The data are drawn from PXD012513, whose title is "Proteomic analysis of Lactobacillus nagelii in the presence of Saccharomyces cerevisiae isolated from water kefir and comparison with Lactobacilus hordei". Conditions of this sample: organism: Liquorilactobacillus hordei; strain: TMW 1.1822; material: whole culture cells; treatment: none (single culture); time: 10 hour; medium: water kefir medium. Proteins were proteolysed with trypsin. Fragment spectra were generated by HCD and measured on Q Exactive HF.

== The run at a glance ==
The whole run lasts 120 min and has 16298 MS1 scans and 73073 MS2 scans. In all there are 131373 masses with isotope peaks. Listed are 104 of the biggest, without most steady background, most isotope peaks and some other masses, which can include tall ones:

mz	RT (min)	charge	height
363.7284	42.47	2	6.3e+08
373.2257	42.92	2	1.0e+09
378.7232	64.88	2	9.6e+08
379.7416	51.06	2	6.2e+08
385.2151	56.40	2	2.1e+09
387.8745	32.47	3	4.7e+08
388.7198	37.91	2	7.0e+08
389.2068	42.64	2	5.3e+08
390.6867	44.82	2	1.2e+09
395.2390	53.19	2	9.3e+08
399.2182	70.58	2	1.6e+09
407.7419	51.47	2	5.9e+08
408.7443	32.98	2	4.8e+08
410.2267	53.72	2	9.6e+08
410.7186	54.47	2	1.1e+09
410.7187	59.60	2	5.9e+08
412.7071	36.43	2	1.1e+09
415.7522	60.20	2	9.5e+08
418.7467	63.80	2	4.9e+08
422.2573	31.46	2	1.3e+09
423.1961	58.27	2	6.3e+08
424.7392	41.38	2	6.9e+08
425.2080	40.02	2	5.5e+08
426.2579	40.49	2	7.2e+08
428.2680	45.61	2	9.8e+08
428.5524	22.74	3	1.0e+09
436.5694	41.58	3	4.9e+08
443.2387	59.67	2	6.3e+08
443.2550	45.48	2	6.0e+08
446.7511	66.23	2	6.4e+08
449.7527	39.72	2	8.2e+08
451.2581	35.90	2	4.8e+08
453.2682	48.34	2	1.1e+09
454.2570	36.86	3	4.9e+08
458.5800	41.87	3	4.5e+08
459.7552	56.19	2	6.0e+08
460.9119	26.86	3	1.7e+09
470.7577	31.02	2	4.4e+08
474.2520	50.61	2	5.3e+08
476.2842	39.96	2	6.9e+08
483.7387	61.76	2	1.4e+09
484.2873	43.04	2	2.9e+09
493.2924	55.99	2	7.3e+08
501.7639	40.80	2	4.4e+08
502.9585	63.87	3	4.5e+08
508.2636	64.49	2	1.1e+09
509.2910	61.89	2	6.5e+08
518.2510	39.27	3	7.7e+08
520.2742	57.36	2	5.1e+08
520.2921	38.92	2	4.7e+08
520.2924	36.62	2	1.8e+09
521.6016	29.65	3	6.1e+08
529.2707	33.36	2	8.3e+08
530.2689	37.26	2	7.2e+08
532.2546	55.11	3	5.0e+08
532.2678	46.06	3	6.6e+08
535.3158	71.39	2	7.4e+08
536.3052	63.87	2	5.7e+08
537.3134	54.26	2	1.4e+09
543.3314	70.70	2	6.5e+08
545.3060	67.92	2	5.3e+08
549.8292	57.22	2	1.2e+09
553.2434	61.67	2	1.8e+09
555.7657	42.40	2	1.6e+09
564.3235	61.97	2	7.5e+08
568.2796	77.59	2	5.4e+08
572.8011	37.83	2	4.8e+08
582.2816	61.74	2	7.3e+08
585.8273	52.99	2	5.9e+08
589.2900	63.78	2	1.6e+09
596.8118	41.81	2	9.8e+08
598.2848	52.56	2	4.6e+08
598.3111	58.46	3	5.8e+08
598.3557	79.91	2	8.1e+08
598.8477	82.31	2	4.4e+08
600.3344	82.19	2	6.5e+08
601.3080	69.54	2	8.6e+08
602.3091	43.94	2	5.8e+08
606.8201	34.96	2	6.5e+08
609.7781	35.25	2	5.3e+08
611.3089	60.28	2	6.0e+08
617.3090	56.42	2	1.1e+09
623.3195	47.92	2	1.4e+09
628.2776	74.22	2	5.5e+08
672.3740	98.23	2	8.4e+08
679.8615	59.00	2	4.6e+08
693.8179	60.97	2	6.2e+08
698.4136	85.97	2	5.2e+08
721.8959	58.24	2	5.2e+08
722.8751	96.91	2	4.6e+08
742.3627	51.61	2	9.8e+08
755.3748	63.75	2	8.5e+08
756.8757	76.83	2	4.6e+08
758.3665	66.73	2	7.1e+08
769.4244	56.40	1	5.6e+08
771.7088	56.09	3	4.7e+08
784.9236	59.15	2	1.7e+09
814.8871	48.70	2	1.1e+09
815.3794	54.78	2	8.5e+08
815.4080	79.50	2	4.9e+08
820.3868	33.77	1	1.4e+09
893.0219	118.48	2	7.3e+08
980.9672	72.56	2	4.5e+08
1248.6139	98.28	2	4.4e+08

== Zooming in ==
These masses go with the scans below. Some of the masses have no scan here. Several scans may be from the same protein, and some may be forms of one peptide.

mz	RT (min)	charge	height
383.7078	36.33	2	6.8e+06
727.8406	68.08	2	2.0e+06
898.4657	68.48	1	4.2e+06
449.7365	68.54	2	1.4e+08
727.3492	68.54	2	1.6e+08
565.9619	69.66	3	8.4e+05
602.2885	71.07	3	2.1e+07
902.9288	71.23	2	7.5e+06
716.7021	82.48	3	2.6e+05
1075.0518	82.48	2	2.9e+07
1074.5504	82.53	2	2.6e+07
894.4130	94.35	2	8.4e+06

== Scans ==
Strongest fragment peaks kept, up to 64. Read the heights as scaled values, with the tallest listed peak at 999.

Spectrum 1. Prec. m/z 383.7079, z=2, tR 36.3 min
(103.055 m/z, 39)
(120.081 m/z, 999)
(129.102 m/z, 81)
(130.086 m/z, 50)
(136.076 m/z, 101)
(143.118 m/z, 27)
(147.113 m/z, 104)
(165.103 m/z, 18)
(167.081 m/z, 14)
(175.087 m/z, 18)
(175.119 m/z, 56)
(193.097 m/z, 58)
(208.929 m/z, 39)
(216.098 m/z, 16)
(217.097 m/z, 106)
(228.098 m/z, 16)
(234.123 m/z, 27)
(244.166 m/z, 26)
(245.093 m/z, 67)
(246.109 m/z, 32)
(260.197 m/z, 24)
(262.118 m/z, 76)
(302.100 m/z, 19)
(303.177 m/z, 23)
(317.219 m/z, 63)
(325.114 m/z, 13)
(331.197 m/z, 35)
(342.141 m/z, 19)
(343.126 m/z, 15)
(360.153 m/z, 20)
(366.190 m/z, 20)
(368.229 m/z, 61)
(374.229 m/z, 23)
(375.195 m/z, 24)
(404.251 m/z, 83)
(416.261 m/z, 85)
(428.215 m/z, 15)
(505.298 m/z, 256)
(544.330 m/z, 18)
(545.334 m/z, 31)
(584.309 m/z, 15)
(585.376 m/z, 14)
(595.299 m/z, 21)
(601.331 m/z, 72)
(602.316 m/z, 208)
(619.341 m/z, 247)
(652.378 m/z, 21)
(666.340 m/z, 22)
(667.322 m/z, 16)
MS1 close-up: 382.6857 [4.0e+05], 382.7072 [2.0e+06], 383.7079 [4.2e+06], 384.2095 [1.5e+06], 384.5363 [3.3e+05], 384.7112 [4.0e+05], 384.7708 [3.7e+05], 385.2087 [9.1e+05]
Likeliest peptide: NFTLGSK (likely, 75%); alternatively FNTLGSK (unlikely, 20%)
The order of two neighbouring residues is in doubt.
From: 3'-5' exonuclease DinG (dinG, A0A3S6QUL1, Liquorilactobacillus nagelii), if the peptide is right
Peak annotations under the best match: 147.113 (y1); 404.251 (y4); 505.298 (y5); 262.118 (b2); 129.102 (y1-H2O); 130.086 (y1-NH3); 245.093 (b2-NH3); 234.123 (a2); 375.195 (prec-NH3^2); 120.081 (immonium F)

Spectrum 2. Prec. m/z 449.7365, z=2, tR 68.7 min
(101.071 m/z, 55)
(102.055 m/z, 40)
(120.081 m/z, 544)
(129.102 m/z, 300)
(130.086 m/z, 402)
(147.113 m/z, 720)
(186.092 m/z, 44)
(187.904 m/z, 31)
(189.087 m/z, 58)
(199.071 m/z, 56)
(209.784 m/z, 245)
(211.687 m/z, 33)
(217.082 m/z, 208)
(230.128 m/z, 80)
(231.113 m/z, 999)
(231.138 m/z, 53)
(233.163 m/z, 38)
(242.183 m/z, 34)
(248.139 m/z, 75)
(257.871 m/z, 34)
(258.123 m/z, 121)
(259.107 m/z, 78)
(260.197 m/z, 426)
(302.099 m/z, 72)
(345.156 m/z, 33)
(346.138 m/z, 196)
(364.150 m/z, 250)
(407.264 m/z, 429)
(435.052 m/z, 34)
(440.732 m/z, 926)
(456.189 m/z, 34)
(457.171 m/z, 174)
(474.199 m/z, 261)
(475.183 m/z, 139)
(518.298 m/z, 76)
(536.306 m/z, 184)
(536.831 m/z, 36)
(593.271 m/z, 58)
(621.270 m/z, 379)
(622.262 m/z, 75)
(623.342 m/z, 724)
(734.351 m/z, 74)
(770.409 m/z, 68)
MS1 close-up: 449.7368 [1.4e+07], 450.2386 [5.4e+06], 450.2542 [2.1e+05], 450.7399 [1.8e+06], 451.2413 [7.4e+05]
Likeliest peptide: QFSEFLK (confident, 99%)
From: Uncharacterized protein (BSQ49_12265, A0A3Q8CB25, Liquorilactobacillus hordei)
Peak annotations: 147.113 (y1); 260.197 (y2); 407.264 (y3); 536.306 (y4); 623.342 (y5); 770.409 (y6); 129.102 (y1-H2O); 130.086 (y1-NH3); 518.298 (y4-H2O); 258.123 (b2-H2O); 259.107 (b2-NH3); 345.156 (b3-H2O); 346.138 (b3-NH3); 474.199 (b4-H2O); 475.183 (b4-NH3); 621.270 (b5-H2O); 734.351 (b6-H2O); 101.071 (a1); 248.139 (a2); 440.732 (prec-H2O^2); 189.087 (SE-CO internal); 199.071 (SE-H2O internal); 217.082 (SE internal); 364.150 (FSE internal); 102.055 (immonium E); 120.081 (immonium F)

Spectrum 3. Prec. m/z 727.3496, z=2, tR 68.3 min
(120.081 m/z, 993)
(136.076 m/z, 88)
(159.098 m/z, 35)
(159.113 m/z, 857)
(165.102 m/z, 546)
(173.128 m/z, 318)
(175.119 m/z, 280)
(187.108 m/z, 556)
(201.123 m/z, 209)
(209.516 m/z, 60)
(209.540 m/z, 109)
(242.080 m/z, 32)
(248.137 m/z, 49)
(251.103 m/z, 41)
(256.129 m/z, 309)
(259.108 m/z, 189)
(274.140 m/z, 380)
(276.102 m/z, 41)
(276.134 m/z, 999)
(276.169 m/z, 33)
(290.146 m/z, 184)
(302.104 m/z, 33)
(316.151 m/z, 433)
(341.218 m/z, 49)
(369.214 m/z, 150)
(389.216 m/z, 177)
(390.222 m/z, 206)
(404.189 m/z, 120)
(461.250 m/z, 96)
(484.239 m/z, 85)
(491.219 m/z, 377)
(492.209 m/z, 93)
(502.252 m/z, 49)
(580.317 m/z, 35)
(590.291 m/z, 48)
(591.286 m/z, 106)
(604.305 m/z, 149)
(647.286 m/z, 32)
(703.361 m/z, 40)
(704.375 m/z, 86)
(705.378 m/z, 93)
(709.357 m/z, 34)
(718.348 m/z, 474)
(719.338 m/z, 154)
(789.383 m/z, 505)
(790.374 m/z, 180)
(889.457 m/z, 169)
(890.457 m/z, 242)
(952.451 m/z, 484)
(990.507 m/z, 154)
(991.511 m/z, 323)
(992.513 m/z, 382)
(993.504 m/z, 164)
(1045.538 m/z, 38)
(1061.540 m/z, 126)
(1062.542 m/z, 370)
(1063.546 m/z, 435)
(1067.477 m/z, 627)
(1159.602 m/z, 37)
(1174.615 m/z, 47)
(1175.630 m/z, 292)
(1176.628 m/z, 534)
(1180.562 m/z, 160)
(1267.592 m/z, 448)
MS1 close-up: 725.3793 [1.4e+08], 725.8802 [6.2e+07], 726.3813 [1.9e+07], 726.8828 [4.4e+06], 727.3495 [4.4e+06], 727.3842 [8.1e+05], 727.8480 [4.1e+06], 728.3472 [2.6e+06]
Likeliest peptide: SVSLDYANLSNDR (confident, 99%)
From: Uncharacterized protein (BSQ49_12265, A0A3Q8CB25, Liquorilactobacillus hordei)
Peak annotations: 175.119 (y1); 290.146 (y2); 404.189 (y3); 491.219 (y4); 604.305 (y5); 718.348 (y6); 789.383 (y7); 952.451 (y8); 1067.477 (y9); 1180.562 (y10); 1267.592 (y11); 187.108 (b2); 274.140 (b3); 502.252 (b5); 256.129 (b3-H2O); 369.214 (b4-H2O); 484.239 (b5-H2O); 159.113 (a2); 173.128 (SL-CO internal); 201.123 (SL internal); 316.151 (SLD internal); 136.076 (immonium Y)

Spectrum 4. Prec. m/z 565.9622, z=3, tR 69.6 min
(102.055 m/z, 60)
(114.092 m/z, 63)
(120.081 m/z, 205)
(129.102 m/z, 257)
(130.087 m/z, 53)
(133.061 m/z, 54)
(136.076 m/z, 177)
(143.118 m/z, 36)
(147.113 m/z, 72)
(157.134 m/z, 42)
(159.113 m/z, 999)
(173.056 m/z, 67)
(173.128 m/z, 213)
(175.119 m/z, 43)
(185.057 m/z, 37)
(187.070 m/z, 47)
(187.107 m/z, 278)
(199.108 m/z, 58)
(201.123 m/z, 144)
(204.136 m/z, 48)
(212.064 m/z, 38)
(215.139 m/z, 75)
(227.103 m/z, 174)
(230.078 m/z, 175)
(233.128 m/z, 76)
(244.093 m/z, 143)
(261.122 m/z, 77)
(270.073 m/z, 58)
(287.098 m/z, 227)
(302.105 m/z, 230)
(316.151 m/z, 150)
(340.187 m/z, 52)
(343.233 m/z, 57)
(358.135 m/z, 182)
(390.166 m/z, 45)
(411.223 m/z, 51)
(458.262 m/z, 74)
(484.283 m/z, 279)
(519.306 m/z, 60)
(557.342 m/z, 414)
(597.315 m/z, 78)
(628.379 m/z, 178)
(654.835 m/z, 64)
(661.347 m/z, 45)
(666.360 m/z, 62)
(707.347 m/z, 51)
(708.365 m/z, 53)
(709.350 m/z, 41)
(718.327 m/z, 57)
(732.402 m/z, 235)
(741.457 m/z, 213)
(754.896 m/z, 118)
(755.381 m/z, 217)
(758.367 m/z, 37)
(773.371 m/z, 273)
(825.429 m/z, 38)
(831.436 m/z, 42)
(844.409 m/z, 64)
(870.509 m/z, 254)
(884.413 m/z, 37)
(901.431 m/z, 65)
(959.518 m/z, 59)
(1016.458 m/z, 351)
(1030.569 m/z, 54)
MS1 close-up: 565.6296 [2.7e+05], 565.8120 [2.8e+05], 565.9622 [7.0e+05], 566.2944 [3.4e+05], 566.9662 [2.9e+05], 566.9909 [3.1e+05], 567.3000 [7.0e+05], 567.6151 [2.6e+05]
Likeliest peptide: SVSLDYANLSNDRIK picked at isotope +1 (confident, 99%)
From: Uncharacterized protein (BSQ49_12265, A0A3Q8CB25, Liquorilactobacillus hordei)
Peak annotations: 147.113 (y1); 732.402 (y6); 959.518 (y8); 1030.569 (y9); 597.315 (y10^2); 654.835 (y11^2); 754.896 (y13^2); 187.107 (b2); 129.102 (y1-H2O); 130.087 (y1-NH3); 718.327 (b7-H2O); 709.350 (b13-H2O^2); 159.113 (a2); 316.151 (SLD internal); 136.076 (immonium Y)

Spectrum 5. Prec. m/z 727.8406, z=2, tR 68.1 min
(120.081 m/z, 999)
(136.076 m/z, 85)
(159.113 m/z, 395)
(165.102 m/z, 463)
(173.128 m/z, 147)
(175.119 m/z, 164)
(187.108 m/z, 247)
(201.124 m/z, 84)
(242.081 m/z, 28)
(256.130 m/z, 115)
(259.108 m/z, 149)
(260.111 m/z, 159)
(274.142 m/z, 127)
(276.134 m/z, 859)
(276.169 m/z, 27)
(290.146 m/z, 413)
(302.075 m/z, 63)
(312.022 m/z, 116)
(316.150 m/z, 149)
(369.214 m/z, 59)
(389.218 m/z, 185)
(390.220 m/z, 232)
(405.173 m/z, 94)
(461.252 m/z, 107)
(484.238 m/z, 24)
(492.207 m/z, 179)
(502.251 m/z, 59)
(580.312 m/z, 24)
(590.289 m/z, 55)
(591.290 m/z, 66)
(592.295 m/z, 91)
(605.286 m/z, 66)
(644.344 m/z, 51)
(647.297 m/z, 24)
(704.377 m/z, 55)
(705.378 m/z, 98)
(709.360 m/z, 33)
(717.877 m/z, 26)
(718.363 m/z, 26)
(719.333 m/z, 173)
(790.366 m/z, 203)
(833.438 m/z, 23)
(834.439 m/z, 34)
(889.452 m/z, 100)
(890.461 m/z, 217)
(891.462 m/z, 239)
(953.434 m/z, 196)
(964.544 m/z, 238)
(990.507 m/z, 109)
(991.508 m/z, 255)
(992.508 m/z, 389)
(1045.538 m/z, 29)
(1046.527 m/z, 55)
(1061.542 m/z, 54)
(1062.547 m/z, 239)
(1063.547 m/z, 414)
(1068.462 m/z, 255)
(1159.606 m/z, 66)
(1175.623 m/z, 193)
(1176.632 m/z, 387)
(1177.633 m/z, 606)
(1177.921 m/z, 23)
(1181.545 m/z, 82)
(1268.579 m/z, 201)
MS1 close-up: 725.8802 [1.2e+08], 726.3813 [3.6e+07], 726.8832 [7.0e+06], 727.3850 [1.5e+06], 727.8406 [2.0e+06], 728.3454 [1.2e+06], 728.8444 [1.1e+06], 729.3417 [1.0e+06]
Relative to scan 3, this peptide measures about 0.98 Da heavier. The peaks in common include scan 3's b2, b3, b5, y1 and y2. Shifted by that mass: scan 3's y3 to 405.173, y4 to 492.207, y5 to 605.286, y6 to 719.333, y7 to 790.366.
Likeliest peptide: SVSLDYANLSN(+0.98)DR (confident, 99%)
From: Uncharacterized protein (BSQ49_12265, A0A3Q8CB25, Liquorilactobacillus hordei)
Peak annotations: 175.119 (y1); 290.146 (y2); 405.173 (y3); 492.207 (y4); 605.286 (y5); 719.333 (y6); 790.366 (y7); 953.434 (y8); 1068.462 (y9); 1181.545 (y10); 1268.579 (y11); 187.108 (b2); 274.142 (b3); 502.251 (b5); 256.130 (b3-H2O); 369.214 (b4-H2O); 484.238 (b5-H2O); 159.113 (a2); 316.150 (SLD internal); 136.076 (immonium Y)

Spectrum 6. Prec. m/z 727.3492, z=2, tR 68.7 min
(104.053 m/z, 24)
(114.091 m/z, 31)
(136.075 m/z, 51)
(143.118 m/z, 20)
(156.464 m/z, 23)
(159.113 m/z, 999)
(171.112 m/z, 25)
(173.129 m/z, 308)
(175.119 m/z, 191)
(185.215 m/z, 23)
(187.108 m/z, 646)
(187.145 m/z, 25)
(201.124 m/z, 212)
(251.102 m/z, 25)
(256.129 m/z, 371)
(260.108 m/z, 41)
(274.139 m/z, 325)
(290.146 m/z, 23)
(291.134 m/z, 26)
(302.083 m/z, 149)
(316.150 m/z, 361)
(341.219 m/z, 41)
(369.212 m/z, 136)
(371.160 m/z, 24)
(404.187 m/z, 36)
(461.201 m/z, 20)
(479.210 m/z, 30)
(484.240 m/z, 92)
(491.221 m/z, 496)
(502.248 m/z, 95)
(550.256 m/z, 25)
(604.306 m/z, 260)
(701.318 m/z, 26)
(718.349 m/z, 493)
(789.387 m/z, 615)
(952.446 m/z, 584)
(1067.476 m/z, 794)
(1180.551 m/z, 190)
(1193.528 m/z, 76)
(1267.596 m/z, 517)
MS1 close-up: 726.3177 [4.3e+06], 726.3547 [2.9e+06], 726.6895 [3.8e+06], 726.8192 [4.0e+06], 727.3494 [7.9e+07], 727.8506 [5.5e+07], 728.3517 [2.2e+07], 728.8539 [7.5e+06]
Same precursor as scan 3 and at about the same time. Shared peaks include scan 3's y4, y5, y6, y7, y8, y9, y10 and y11.
Likeliest peptide: SVSLDYANLSNDR (confident, 99%)
From: Uncharacterized protein (BSQ49_12265, A0A3Q8CB25, Liquorilactobacillus hordei)
Peak annotations: 175.119 (y1); 290.146 (y2); 404.187 (y3); 491.221 (y4); 604.306 (y5); 718.349 (y6); 789.387 (y7); 952.446 (y8); 1067.476 (y9); 1180.551 (y10); 1267.596 (y11); 187.108 (b2); 274.139 (b3); 502.248 (b5); 701.318 (y6-NH3); 256.129 (b3-H2O); 369.212 (b4-H2O); 484.240 (b5-H2O); 159.113 (a2); 173.129 (SL-CO internal); 201.124 (SL internal); 316.150 (SLD internal); 136.075 (immonium Y)

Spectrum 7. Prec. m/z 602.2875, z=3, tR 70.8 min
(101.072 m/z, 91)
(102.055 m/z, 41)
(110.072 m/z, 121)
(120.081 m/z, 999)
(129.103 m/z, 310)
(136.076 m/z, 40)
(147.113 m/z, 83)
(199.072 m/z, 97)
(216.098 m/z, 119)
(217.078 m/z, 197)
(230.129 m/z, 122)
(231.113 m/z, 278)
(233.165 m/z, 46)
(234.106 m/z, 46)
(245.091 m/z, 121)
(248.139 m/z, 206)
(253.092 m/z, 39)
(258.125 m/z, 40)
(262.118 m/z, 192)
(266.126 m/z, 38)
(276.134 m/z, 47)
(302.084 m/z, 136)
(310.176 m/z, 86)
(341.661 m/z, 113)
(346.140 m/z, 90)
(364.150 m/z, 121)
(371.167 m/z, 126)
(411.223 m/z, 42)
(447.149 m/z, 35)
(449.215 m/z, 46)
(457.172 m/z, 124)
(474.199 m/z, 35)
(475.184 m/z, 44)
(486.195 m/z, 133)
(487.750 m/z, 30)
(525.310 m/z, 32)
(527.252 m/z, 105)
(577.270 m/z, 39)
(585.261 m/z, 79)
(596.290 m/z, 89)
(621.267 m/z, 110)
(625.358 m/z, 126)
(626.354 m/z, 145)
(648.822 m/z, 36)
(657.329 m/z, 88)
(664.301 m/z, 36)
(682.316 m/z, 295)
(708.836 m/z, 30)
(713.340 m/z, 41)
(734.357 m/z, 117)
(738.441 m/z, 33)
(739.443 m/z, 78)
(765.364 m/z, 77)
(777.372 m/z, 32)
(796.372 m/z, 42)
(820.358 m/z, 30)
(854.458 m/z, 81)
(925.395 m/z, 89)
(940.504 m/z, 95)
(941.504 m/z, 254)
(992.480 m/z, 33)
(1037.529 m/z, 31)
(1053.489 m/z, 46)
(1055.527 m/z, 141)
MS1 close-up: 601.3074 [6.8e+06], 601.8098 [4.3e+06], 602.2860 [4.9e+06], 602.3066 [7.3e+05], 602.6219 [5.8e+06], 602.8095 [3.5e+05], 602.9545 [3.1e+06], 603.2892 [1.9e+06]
Likeliest peptide: QFSEFLKENPVDHQS (confident, 99%)
From: Uncharacterized protein (BSQ49_12265, A0A3Q8CB25, Liquorilactobacillus hordei)
Peak annotations: 234.106 (y2); 371.167 (y3); 486.195 (y4); 585.261 (y5); 682.316 (y6); 341.661 (y6^2); 925.395 (y8); 1053.489 (y9); 527.252 (y9^2); 657.329 (y11^2); 765.364 (y13^2); 276.134 (b2); 216.098 (y2-H2O); 217.078 (y2-NH3); 664.301 (y6-H2O); 648.822 (y11-NH3^2); 713.340 (y12-NH3^2); 258.125 (b2-H2O); 346.140 (b3-NH3); 474.199 (b4-H2O); 475.184 (b4-NH3); 621.267 (b5-H2O); 734.357 (b6-H2O); 992.480 (b8-NH3); 708.836 (b12-H2O^2); 777.372 (b13-H2O^2); 101.072 (a1); 248.139 (a2); 596.290 (prec-H2O^3); 253.092 (DH internal); 266.126 (HQ internal); 364.150 (FSE internal); 449.215 (PVDH internal); 577.270 (PVDHQ internal); 102.055 (immonium E); 110.072 (immonium H); 120.081 (immonium F)
Probable second peptide in the scan: FNSDITLTYK [z=2] - 147.113 (y1); 262.118 (b2); 310.176 (y2); 411.223 (y3); 625.358 (y5); 738.441 (y6); 940.504 (y8)

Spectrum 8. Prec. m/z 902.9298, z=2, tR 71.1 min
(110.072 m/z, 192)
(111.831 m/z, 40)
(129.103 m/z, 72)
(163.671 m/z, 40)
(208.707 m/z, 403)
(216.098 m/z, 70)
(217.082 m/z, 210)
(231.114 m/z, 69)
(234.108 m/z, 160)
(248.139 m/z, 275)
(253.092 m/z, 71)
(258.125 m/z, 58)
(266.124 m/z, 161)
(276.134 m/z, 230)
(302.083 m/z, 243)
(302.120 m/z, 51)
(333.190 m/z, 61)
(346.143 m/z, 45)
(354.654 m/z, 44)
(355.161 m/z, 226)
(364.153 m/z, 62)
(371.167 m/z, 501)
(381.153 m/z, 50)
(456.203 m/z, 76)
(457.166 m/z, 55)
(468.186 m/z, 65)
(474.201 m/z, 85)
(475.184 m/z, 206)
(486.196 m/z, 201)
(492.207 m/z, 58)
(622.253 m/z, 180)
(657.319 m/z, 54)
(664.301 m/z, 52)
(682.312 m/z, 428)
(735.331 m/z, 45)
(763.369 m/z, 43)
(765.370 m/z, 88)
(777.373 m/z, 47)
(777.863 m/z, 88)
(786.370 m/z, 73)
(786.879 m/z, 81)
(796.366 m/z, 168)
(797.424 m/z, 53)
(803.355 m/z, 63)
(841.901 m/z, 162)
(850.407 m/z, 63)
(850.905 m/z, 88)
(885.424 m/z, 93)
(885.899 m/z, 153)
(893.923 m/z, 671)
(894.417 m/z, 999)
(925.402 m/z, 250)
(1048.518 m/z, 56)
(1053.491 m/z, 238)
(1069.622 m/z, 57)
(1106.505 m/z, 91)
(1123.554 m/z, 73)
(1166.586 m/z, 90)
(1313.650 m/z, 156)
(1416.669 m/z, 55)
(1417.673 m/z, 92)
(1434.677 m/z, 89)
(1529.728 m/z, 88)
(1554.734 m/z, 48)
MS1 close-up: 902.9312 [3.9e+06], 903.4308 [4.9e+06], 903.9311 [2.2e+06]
The same neutral mass as scan 7, in a different charge state and at about the same time. Recurring here: scan 7's y2, y3, y4, y6, y8, y9, y11^2 and y13^2.
Likeliest peptide: QFSEFLKENPVDHQS (confident, 99%)
From: Uncharacterized protein (BSQ49_12265, A0A3Q8CB25, Liquorilactobacillus hordei)
Peak annotations: 234.108 (y2); 371.167 (y3); 486.196 (y4); 682.312 (y6); 796.366 (y7); 925.402 (y8); 1053.491 (y9); 1166.586 (y10); 1313.650 (y11); 657.319 (y11^2); 1529.728 (y13); 765.370 (y13^2); 276.134 (b2); 492.207 (b4); 1123.554 (b9); 1434.677 (b12); 786.370 (b13^2); 850.407 (b14^2); 216.098 (y2-H2O); 217.082 (y2-NH3); 468.186 (y4-H2O); 664.301 (y6-H2O); 258.125 (b2-H2O); 346.143 (b3-NH3); 474.201 (b4-H2O); 475.184 (b4-NH3); 622.253 (b5-NH3); 735.331 (b6-NH3); 1106.505 (b9-NH3); 1416.669 (b12-H2O); 1417.673 (b12-NH3); 1554.734 (b13-NH3); 777.373 (b13-H2O^2); 777.863 (b13-NH3^2); 841.901 (b14-NH3^2); 248.139 (a2); 893.923 (prec-H2O^2); 894.417 (prec-NH3^2); 253.092 (DH internal); 266.124 (HQ internal); 364.153 (FSE internal); 381.153 (DHQ internal); 110.072 (immonium H); 850.905 (b14^2 iso1)

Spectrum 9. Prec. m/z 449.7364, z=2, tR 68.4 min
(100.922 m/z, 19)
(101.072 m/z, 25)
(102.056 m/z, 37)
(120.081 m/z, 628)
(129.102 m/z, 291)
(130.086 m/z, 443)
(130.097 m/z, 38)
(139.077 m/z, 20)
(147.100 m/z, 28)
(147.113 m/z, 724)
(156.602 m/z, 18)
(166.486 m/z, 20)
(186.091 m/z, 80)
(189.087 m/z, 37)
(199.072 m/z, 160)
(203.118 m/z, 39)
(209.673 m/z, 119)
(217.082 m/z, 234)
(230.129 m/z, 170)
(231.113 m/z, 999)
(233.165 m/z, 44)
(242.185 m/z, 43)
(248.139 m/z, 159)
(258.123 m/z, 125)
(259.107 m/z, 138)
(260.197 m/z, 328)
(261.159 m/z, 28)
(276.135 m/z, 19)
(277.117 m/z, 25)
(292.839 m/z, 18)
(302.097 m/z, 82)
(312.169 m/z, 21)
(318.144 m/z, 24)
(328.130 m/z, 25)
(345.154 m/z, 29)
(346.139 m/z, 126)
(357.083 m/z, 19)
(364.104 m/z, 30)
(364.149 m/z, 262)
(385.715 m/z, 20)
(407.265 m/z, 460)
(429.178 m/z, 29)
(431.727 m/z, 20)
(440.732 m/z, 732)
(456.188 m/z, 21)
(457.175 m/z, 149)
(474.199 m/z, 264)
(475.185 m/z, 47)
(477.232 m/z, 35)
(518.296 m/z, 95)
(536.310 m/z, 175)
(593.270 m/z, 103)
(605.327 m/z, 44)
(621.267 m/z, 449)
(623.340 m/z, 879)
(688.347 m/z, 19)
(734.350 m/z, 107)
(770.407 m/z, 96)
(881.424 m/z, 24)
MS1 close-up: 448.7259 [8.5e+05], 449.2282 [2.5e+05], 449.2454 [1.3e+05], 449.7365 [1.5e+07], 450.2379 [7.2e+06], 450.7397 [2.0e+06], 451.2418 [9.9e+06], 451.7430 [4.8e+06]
The same precursor as scan 2 and at about the same time. The peaks in common include scan 2's y1, y2, y3, y4, y5 and y6.
Likeliest peptide: QFSEFLK (confident, 99%)
From: Uncharacterized protein (BSQ49_12265, A0A3Q8CB25, Liquorilactobacillus hordei)
Peak annotations: 147.113 (y1); 260.197 (y2); 407.265 (y3); 536.310 (y4); 623.340 (y5); 312.169 (y5^2); 770.407 (y6); 276.135 (b2); 129.102 (y1-H2O); 130.086 (y1-NH3); 242.185 (y2-H2O); 518.296 (y4-H2O); 605.327 (y5-H2O); 258.123 (b2-H2O); 259.107 (b2-NH3); 345.154 (b3-H2O); 346.139 (b3-NH3); 474.199 (b4-H2O); 475.185 (b4-NH3); 621.267 (b5-H2O); 734.350 (b6-H2O); 101.072 (a1); 248.139 (a2); 440.732 (prec-H2O^2); 189.087 (SE-CO internal); 199.072 (SE-H2O internal); 217.082 (SE internal); 233.165 (FL-CO internal); 261.159 (FL internal); 277.117 (EF internal); 364.149 (FSE internal); 477.232 (SEFL internal); 102.056 (immonium E); 120.081 (immonium F)

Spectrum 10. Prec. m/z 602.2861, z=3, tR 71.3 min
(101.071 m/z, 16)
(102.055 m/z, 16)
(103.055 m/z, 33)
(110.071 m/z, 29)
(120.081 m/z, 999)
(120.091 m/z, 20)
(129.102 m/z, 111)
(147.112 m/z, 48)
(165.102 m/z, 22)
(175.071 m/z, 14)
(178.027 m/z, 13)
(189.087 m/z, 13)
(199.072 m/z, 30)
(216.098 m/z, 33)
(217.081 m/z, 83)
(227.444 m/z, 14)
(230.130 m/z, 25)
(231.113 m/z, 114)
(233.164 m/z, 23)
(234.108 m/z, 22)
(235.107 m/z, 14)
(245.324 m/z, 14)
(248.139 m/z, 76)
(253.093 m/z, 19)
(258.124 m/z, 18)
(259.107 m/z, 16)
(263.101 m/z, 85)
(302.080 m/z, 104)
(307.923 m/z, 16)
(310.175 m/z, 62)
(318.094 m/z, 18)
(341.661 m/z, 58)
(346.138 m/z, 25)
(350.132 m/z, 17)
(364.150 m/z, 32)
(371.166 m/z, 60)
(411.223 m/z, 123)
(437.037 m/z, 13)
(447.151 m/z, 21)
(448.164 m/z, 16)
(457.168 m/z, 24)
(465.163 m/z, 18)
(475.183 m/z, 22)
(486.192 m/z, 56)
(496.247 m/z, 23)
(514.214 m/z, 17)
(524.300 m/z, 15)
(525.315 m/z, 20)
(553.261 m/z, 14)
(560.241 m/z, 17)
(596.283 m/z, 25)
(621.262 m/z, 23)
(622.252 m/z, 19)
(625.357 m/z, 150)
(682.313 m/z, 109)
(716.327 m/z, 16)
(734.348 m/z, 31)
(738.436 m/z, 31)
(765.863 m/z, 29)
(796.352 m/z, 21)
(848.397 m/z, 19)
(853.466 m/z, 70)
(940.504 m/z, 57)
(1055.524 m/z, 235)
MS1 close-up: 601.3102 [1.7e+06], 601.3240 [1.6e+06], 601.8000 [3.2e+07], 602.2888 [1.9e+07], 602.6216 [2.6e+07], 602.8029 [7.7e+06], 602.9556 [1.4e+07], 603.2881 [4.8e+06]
Same precursor as scan 7 and at about the same time. The peaks in common include that scan's y2, y3, y4, y6 and y6^2.
Likeliest peptide: QFSEFLKENPVDHQS (probable, 90%)
From: Uncharacterized protein (BSQ49_12265, A0A3Q8CB25, Liquorilactobacillus hordei)
Peak annotations: 234.108 (y2); 371.166 (y3); 486.192 (y4); 682.313 (y6); 341.661 (y6^2); 796.352 (y7); 216.098 (y2-H2O); 217.081 (y2-NH3); 258.124 (b2-H2O); 259.107 (b2-NH3); 346.138 (b3-NH3); 475.183 (b4-NH3); 621.262 (b5-H2O); 622.252 (b5-NH3); 734.348 (b6-H2O); 496.247 (b8-H2O^2); 101.071 (a1); 248.139 (a2); 596.283 (prec-H2O^3); 235.107 (FS internal); 253.093 (DH internal); 364.150 (FSE internal); 102.055 (immonium E); 110.071 (immonium H); 120.081 (immonium F)
Probable second peptide in the scan: FNSDITLTYK [z=2] - 147.112 (y1); 310.175 (y2); 411.223 (y3); 625.357 (y5); 738.436 (y6); 853.466 (y7)

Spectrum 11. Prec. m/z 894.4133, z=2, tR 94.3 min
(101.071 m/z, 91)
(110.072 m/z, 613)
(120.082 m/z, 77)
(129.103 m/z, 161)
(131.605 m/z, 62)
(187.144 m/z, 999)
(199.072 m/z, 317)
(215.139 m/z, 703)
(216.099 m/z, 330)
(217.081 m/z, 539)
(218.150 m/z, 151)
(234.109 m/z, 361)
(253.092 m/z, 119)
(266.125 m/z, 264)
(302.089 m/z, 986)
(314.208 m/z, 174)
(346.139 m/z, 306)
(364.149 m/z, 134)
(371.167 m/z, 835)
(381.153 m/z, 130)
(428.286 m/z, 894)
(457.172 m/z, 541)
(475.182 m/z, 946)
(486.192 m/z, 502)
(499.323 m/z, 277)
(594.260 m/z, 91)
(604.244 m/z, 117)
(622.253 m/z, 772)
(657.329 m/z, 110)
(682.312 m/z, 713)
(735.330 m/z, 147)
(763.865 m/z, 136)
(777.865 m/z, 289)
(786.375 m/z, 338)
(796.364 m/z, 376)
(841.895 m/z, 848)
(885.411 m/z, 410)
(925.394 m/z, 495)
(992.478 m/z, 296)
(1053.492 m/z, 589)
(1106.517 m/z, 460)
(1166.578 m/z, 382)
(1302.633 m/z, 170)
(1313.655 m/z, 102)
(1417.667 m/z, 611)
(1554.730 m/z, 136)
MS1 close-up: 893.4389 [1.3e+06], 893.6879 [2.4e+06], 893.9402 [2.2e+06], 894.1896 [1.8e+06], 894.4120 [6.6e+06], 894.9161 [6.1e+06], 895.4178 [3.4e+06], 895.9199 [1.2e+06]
Against scan 10, the neutral mass is about 17.02 Da lighter. The peaks in common include that scan's y2, y3, y4, y6 and y7.
Likeliest peptide: (-17.03)-QFSEFLKENPVDHQS (confident, 99%)
From: Uncharacterized protein (BSQ49_12265, A0A3Q8CB25, Liquorilactobacillus hordei)
Peak annotations: 234.109 (y2); 371.167 (y3); 486.192 (y4); 682.312 (y6); 796.364 (y7); 925.394 (y8); 1053.492 (y9); 1166.578 (y10); 1313.655 (y11); 657.329 (y11^2); 346.139 (b3); 475.182 (b4); 622.253 (b5); 735.330 (b6); 992.478 (b8); 1106.517 (b9); 1302.633 (b11); 1417.667 (b12); 1554.730 (b13); 777.865 (b13^2); 841.895 (b14^2); 216.099 (y2-H2O); 217.081 (y2-NH3); 457.172 (b4-H2O); 604.244 (b5-H2O); 594.260 (a5); 885.411 (prec-H2O^2); 253.092 (DH internal); 266.125 (HQ internal); 364.149 (FSE internal); 381.153 (DHQ internal); 101.071 (immonium Q); 110.072 (immonium H); 120.082 (immonium F)

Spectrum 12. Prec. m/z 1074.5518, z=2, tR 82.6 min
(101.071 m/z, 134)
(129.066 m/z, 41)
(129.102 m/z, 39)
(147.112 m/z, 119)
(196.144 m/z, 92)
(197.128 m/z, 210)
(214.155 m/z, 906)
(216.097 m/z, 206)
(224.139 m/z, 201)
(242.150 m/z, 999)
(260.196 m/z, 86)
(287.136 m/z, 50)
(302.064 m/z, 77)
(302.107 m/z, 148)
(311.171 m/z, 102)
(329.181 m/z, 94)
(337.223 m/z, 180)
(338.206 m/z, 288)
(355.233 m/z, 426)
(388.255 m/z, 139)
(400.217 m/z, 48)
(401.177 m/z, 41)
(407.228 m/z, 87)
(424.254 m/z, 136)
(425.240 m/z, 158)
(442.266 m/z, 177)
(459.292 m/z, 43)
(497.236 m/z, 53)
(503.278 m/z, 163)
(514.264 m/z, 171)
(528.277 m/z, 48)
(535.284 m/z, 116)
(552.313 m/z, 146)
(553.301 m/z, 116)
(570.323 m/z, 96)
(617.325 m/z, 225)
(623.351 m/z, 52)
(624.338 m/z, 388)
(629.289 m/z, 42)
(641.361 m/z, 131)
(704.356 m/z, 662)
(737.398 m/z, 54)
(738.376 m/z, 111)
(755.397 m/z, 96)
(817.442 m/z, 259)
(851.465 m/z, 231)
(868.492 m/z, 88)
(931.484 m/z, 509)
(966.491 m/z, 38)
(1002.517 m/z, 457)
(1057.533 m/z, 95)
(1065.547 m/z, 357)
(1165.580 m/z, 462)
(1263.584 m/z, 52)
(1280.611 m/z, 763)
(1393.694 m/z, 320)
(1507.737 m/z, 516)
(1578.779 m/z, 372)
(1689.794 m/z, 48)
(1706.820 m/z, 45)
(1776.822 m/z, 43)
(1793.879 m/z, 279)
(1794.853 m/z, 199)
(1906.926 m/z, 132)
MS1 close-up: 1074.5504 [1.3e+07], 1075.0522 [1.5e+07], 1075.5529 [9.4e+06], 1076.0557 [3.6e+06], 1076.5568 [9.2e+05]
Likeliest peptide: QIISQANLDYANLSNDQIK (confident, 99%)
From: a variant or close relative of Uncharacterized protein (BSQ49_12265, A0A3Q8CB25, Liquorilactobacillus hordei)
Peak annotations: 147.112 (y1); 260.196 (y2); 388.255 (y3); 503.278 (y4); 617.325 (y5); 704.356 (y6); 817.442 (y7); 931.484 (y8); 1002.517 (y9); 1165.580 (y10); 1280.611 (y11); 1393.694 (y12); 1507.737 (y13); 1578.779 (y14); 1706.820 (y15); 1793.879 (y16); 242.150 (b2); 355.233 (b3); 442.266 (b4); 570.323 (b5); 641.361 (b6); 755.397 (b7); 868.492 (b8); 129.102 (y1-H2O); 1263.584 (y11-NH3); 1689.794 (y15-NH3); 1776.822 (y16-NH3); 224.139 (b2-H2O); 337.223 (b3-H2O); 338.206 (b3-NH3); 424.254 (b4-H2O); 425.240 (b4-NH3); 552.313 (b5-H2O); 553.301 (b5-NH3); 623.351 (b6-H2O); 624.338 (b6-NH3); 737.398 (b7-H2O); 738.376 (b7-NH3); 851.465 (b8-NH3); 966.491 (b9-NH3); 101.071 (a1); 214.155 (a2); 1065.547 (prec-H2O^2); 216.097 (SQ internal); 287.136 (SQA internal); 311.171 (ISQ-H2O internal); 329.181 (ISQ internal); 400.217 (ISQA internal); 401.177 (SQAN internal)

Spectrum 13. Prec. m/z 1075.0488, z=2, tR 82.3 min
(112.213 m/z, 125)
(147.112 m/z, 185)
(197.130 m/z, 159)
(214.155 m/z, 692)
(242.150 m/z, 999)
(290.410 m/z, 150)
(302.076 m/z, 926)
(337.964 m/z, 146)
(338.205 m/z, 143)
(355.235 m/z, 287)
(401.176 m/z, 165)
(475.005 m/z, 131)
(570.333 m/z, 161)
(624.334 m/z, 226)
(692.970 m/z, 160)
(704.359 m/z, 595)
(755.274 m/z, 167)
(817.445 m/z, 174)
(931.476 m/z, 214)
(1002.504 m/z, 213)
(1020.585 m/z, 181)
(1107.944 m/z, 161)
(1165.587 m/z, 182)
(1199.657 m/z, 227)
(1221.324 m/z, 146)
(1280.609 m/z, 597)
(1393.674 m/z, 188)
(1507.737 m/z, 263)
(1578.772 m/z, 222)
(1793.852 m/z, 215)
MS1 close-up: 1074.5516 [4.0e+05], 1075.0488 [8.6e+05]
Likeliest peptide: QIISQANLDYANLSNDQIK picked at isotope +1 (confident, 99%)
From: a variant or close relative of Uncharacterized protein (BSQ49_12265, A0A3Q8CB25, Liquorilactobacillus hordei)
Peak annotations: 147.112 (y1); 704.359 (y6); 817.445 (y7); 931.476 (y8); 1002.504 (y9); 1165.587 (y10); 1280.609 (y11); 1393.674 (y12); 1507.737 (y13); 1578.772 (y14); 1793.852 (y16); 242.150 (b2); 355.235 (b3); 570.333 (b5); 338.205 (b3-NH3); 624.334 (b6-NH3); 214.155 (a2); 401.176 (SQAN internal)

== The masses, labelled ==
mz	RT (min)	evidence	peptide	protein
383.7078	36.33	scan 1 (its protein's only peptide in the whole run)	NFTLGSK (uncertain)	dinG, if the peptide is right (rests on one peptide)
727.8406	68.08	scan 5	SVSLDYANLSN(+0.98)DR	Uncharacterized protein (A0A3Q8CB25)
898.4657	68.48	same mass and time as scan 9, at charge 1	QFSEFLK	Uncharacterized protein (A0A3Q8CB25)
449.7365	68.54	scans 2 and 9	QFSEFLK	Uncharacterized protein (A0A3Q8CB25)
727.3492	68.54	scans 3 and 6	SVSLDYANLSNDR	Uncharacterized protein (A0A3Q8CB25)
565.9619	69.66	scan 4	SVSLDYANLSNDRIK picked at isotope +1	Uncharacterized protein (A0A3Q8CB25)
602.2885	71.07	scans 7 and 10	QFSEFLKENPVDHQS	Uncharacterized protein (A0A3Q8CB25)
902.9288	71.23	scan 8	QFSEFLKENPVDHQS	Uncharacterized protein (A0A3Q8CB25)
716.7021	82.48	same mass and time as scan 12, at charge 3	QIISQANLDYANLSNDQIK	a variant or close relative of Uncharacterized protein (A0A3Q8CB25)
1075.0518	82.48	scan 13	QIISQANLDYANLSNDQIK picked at isotope +1	a variant or close relative of Uncharacterized protein (A0A3Q8CB25)
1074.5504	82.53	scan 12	QIISQANLDYANLSNDQIK	a variant or close relative of Uncharacterized protein (A0A3Q8CB25)
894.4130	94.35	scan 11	(-17.03)-QFSEFLKENPVDHQS	Uncharacterized protein (A0A3Q8CB25)

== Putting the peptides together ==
- Scans 2, 3, 4, 5, 6, 7, 8, 9, 10, 11, 12 and 13: 5 peptides of Uncharacterized protein (BSQ49_12265, A0A3Q8CB25, Liquorilactobacillus hordei) or of its close relatives.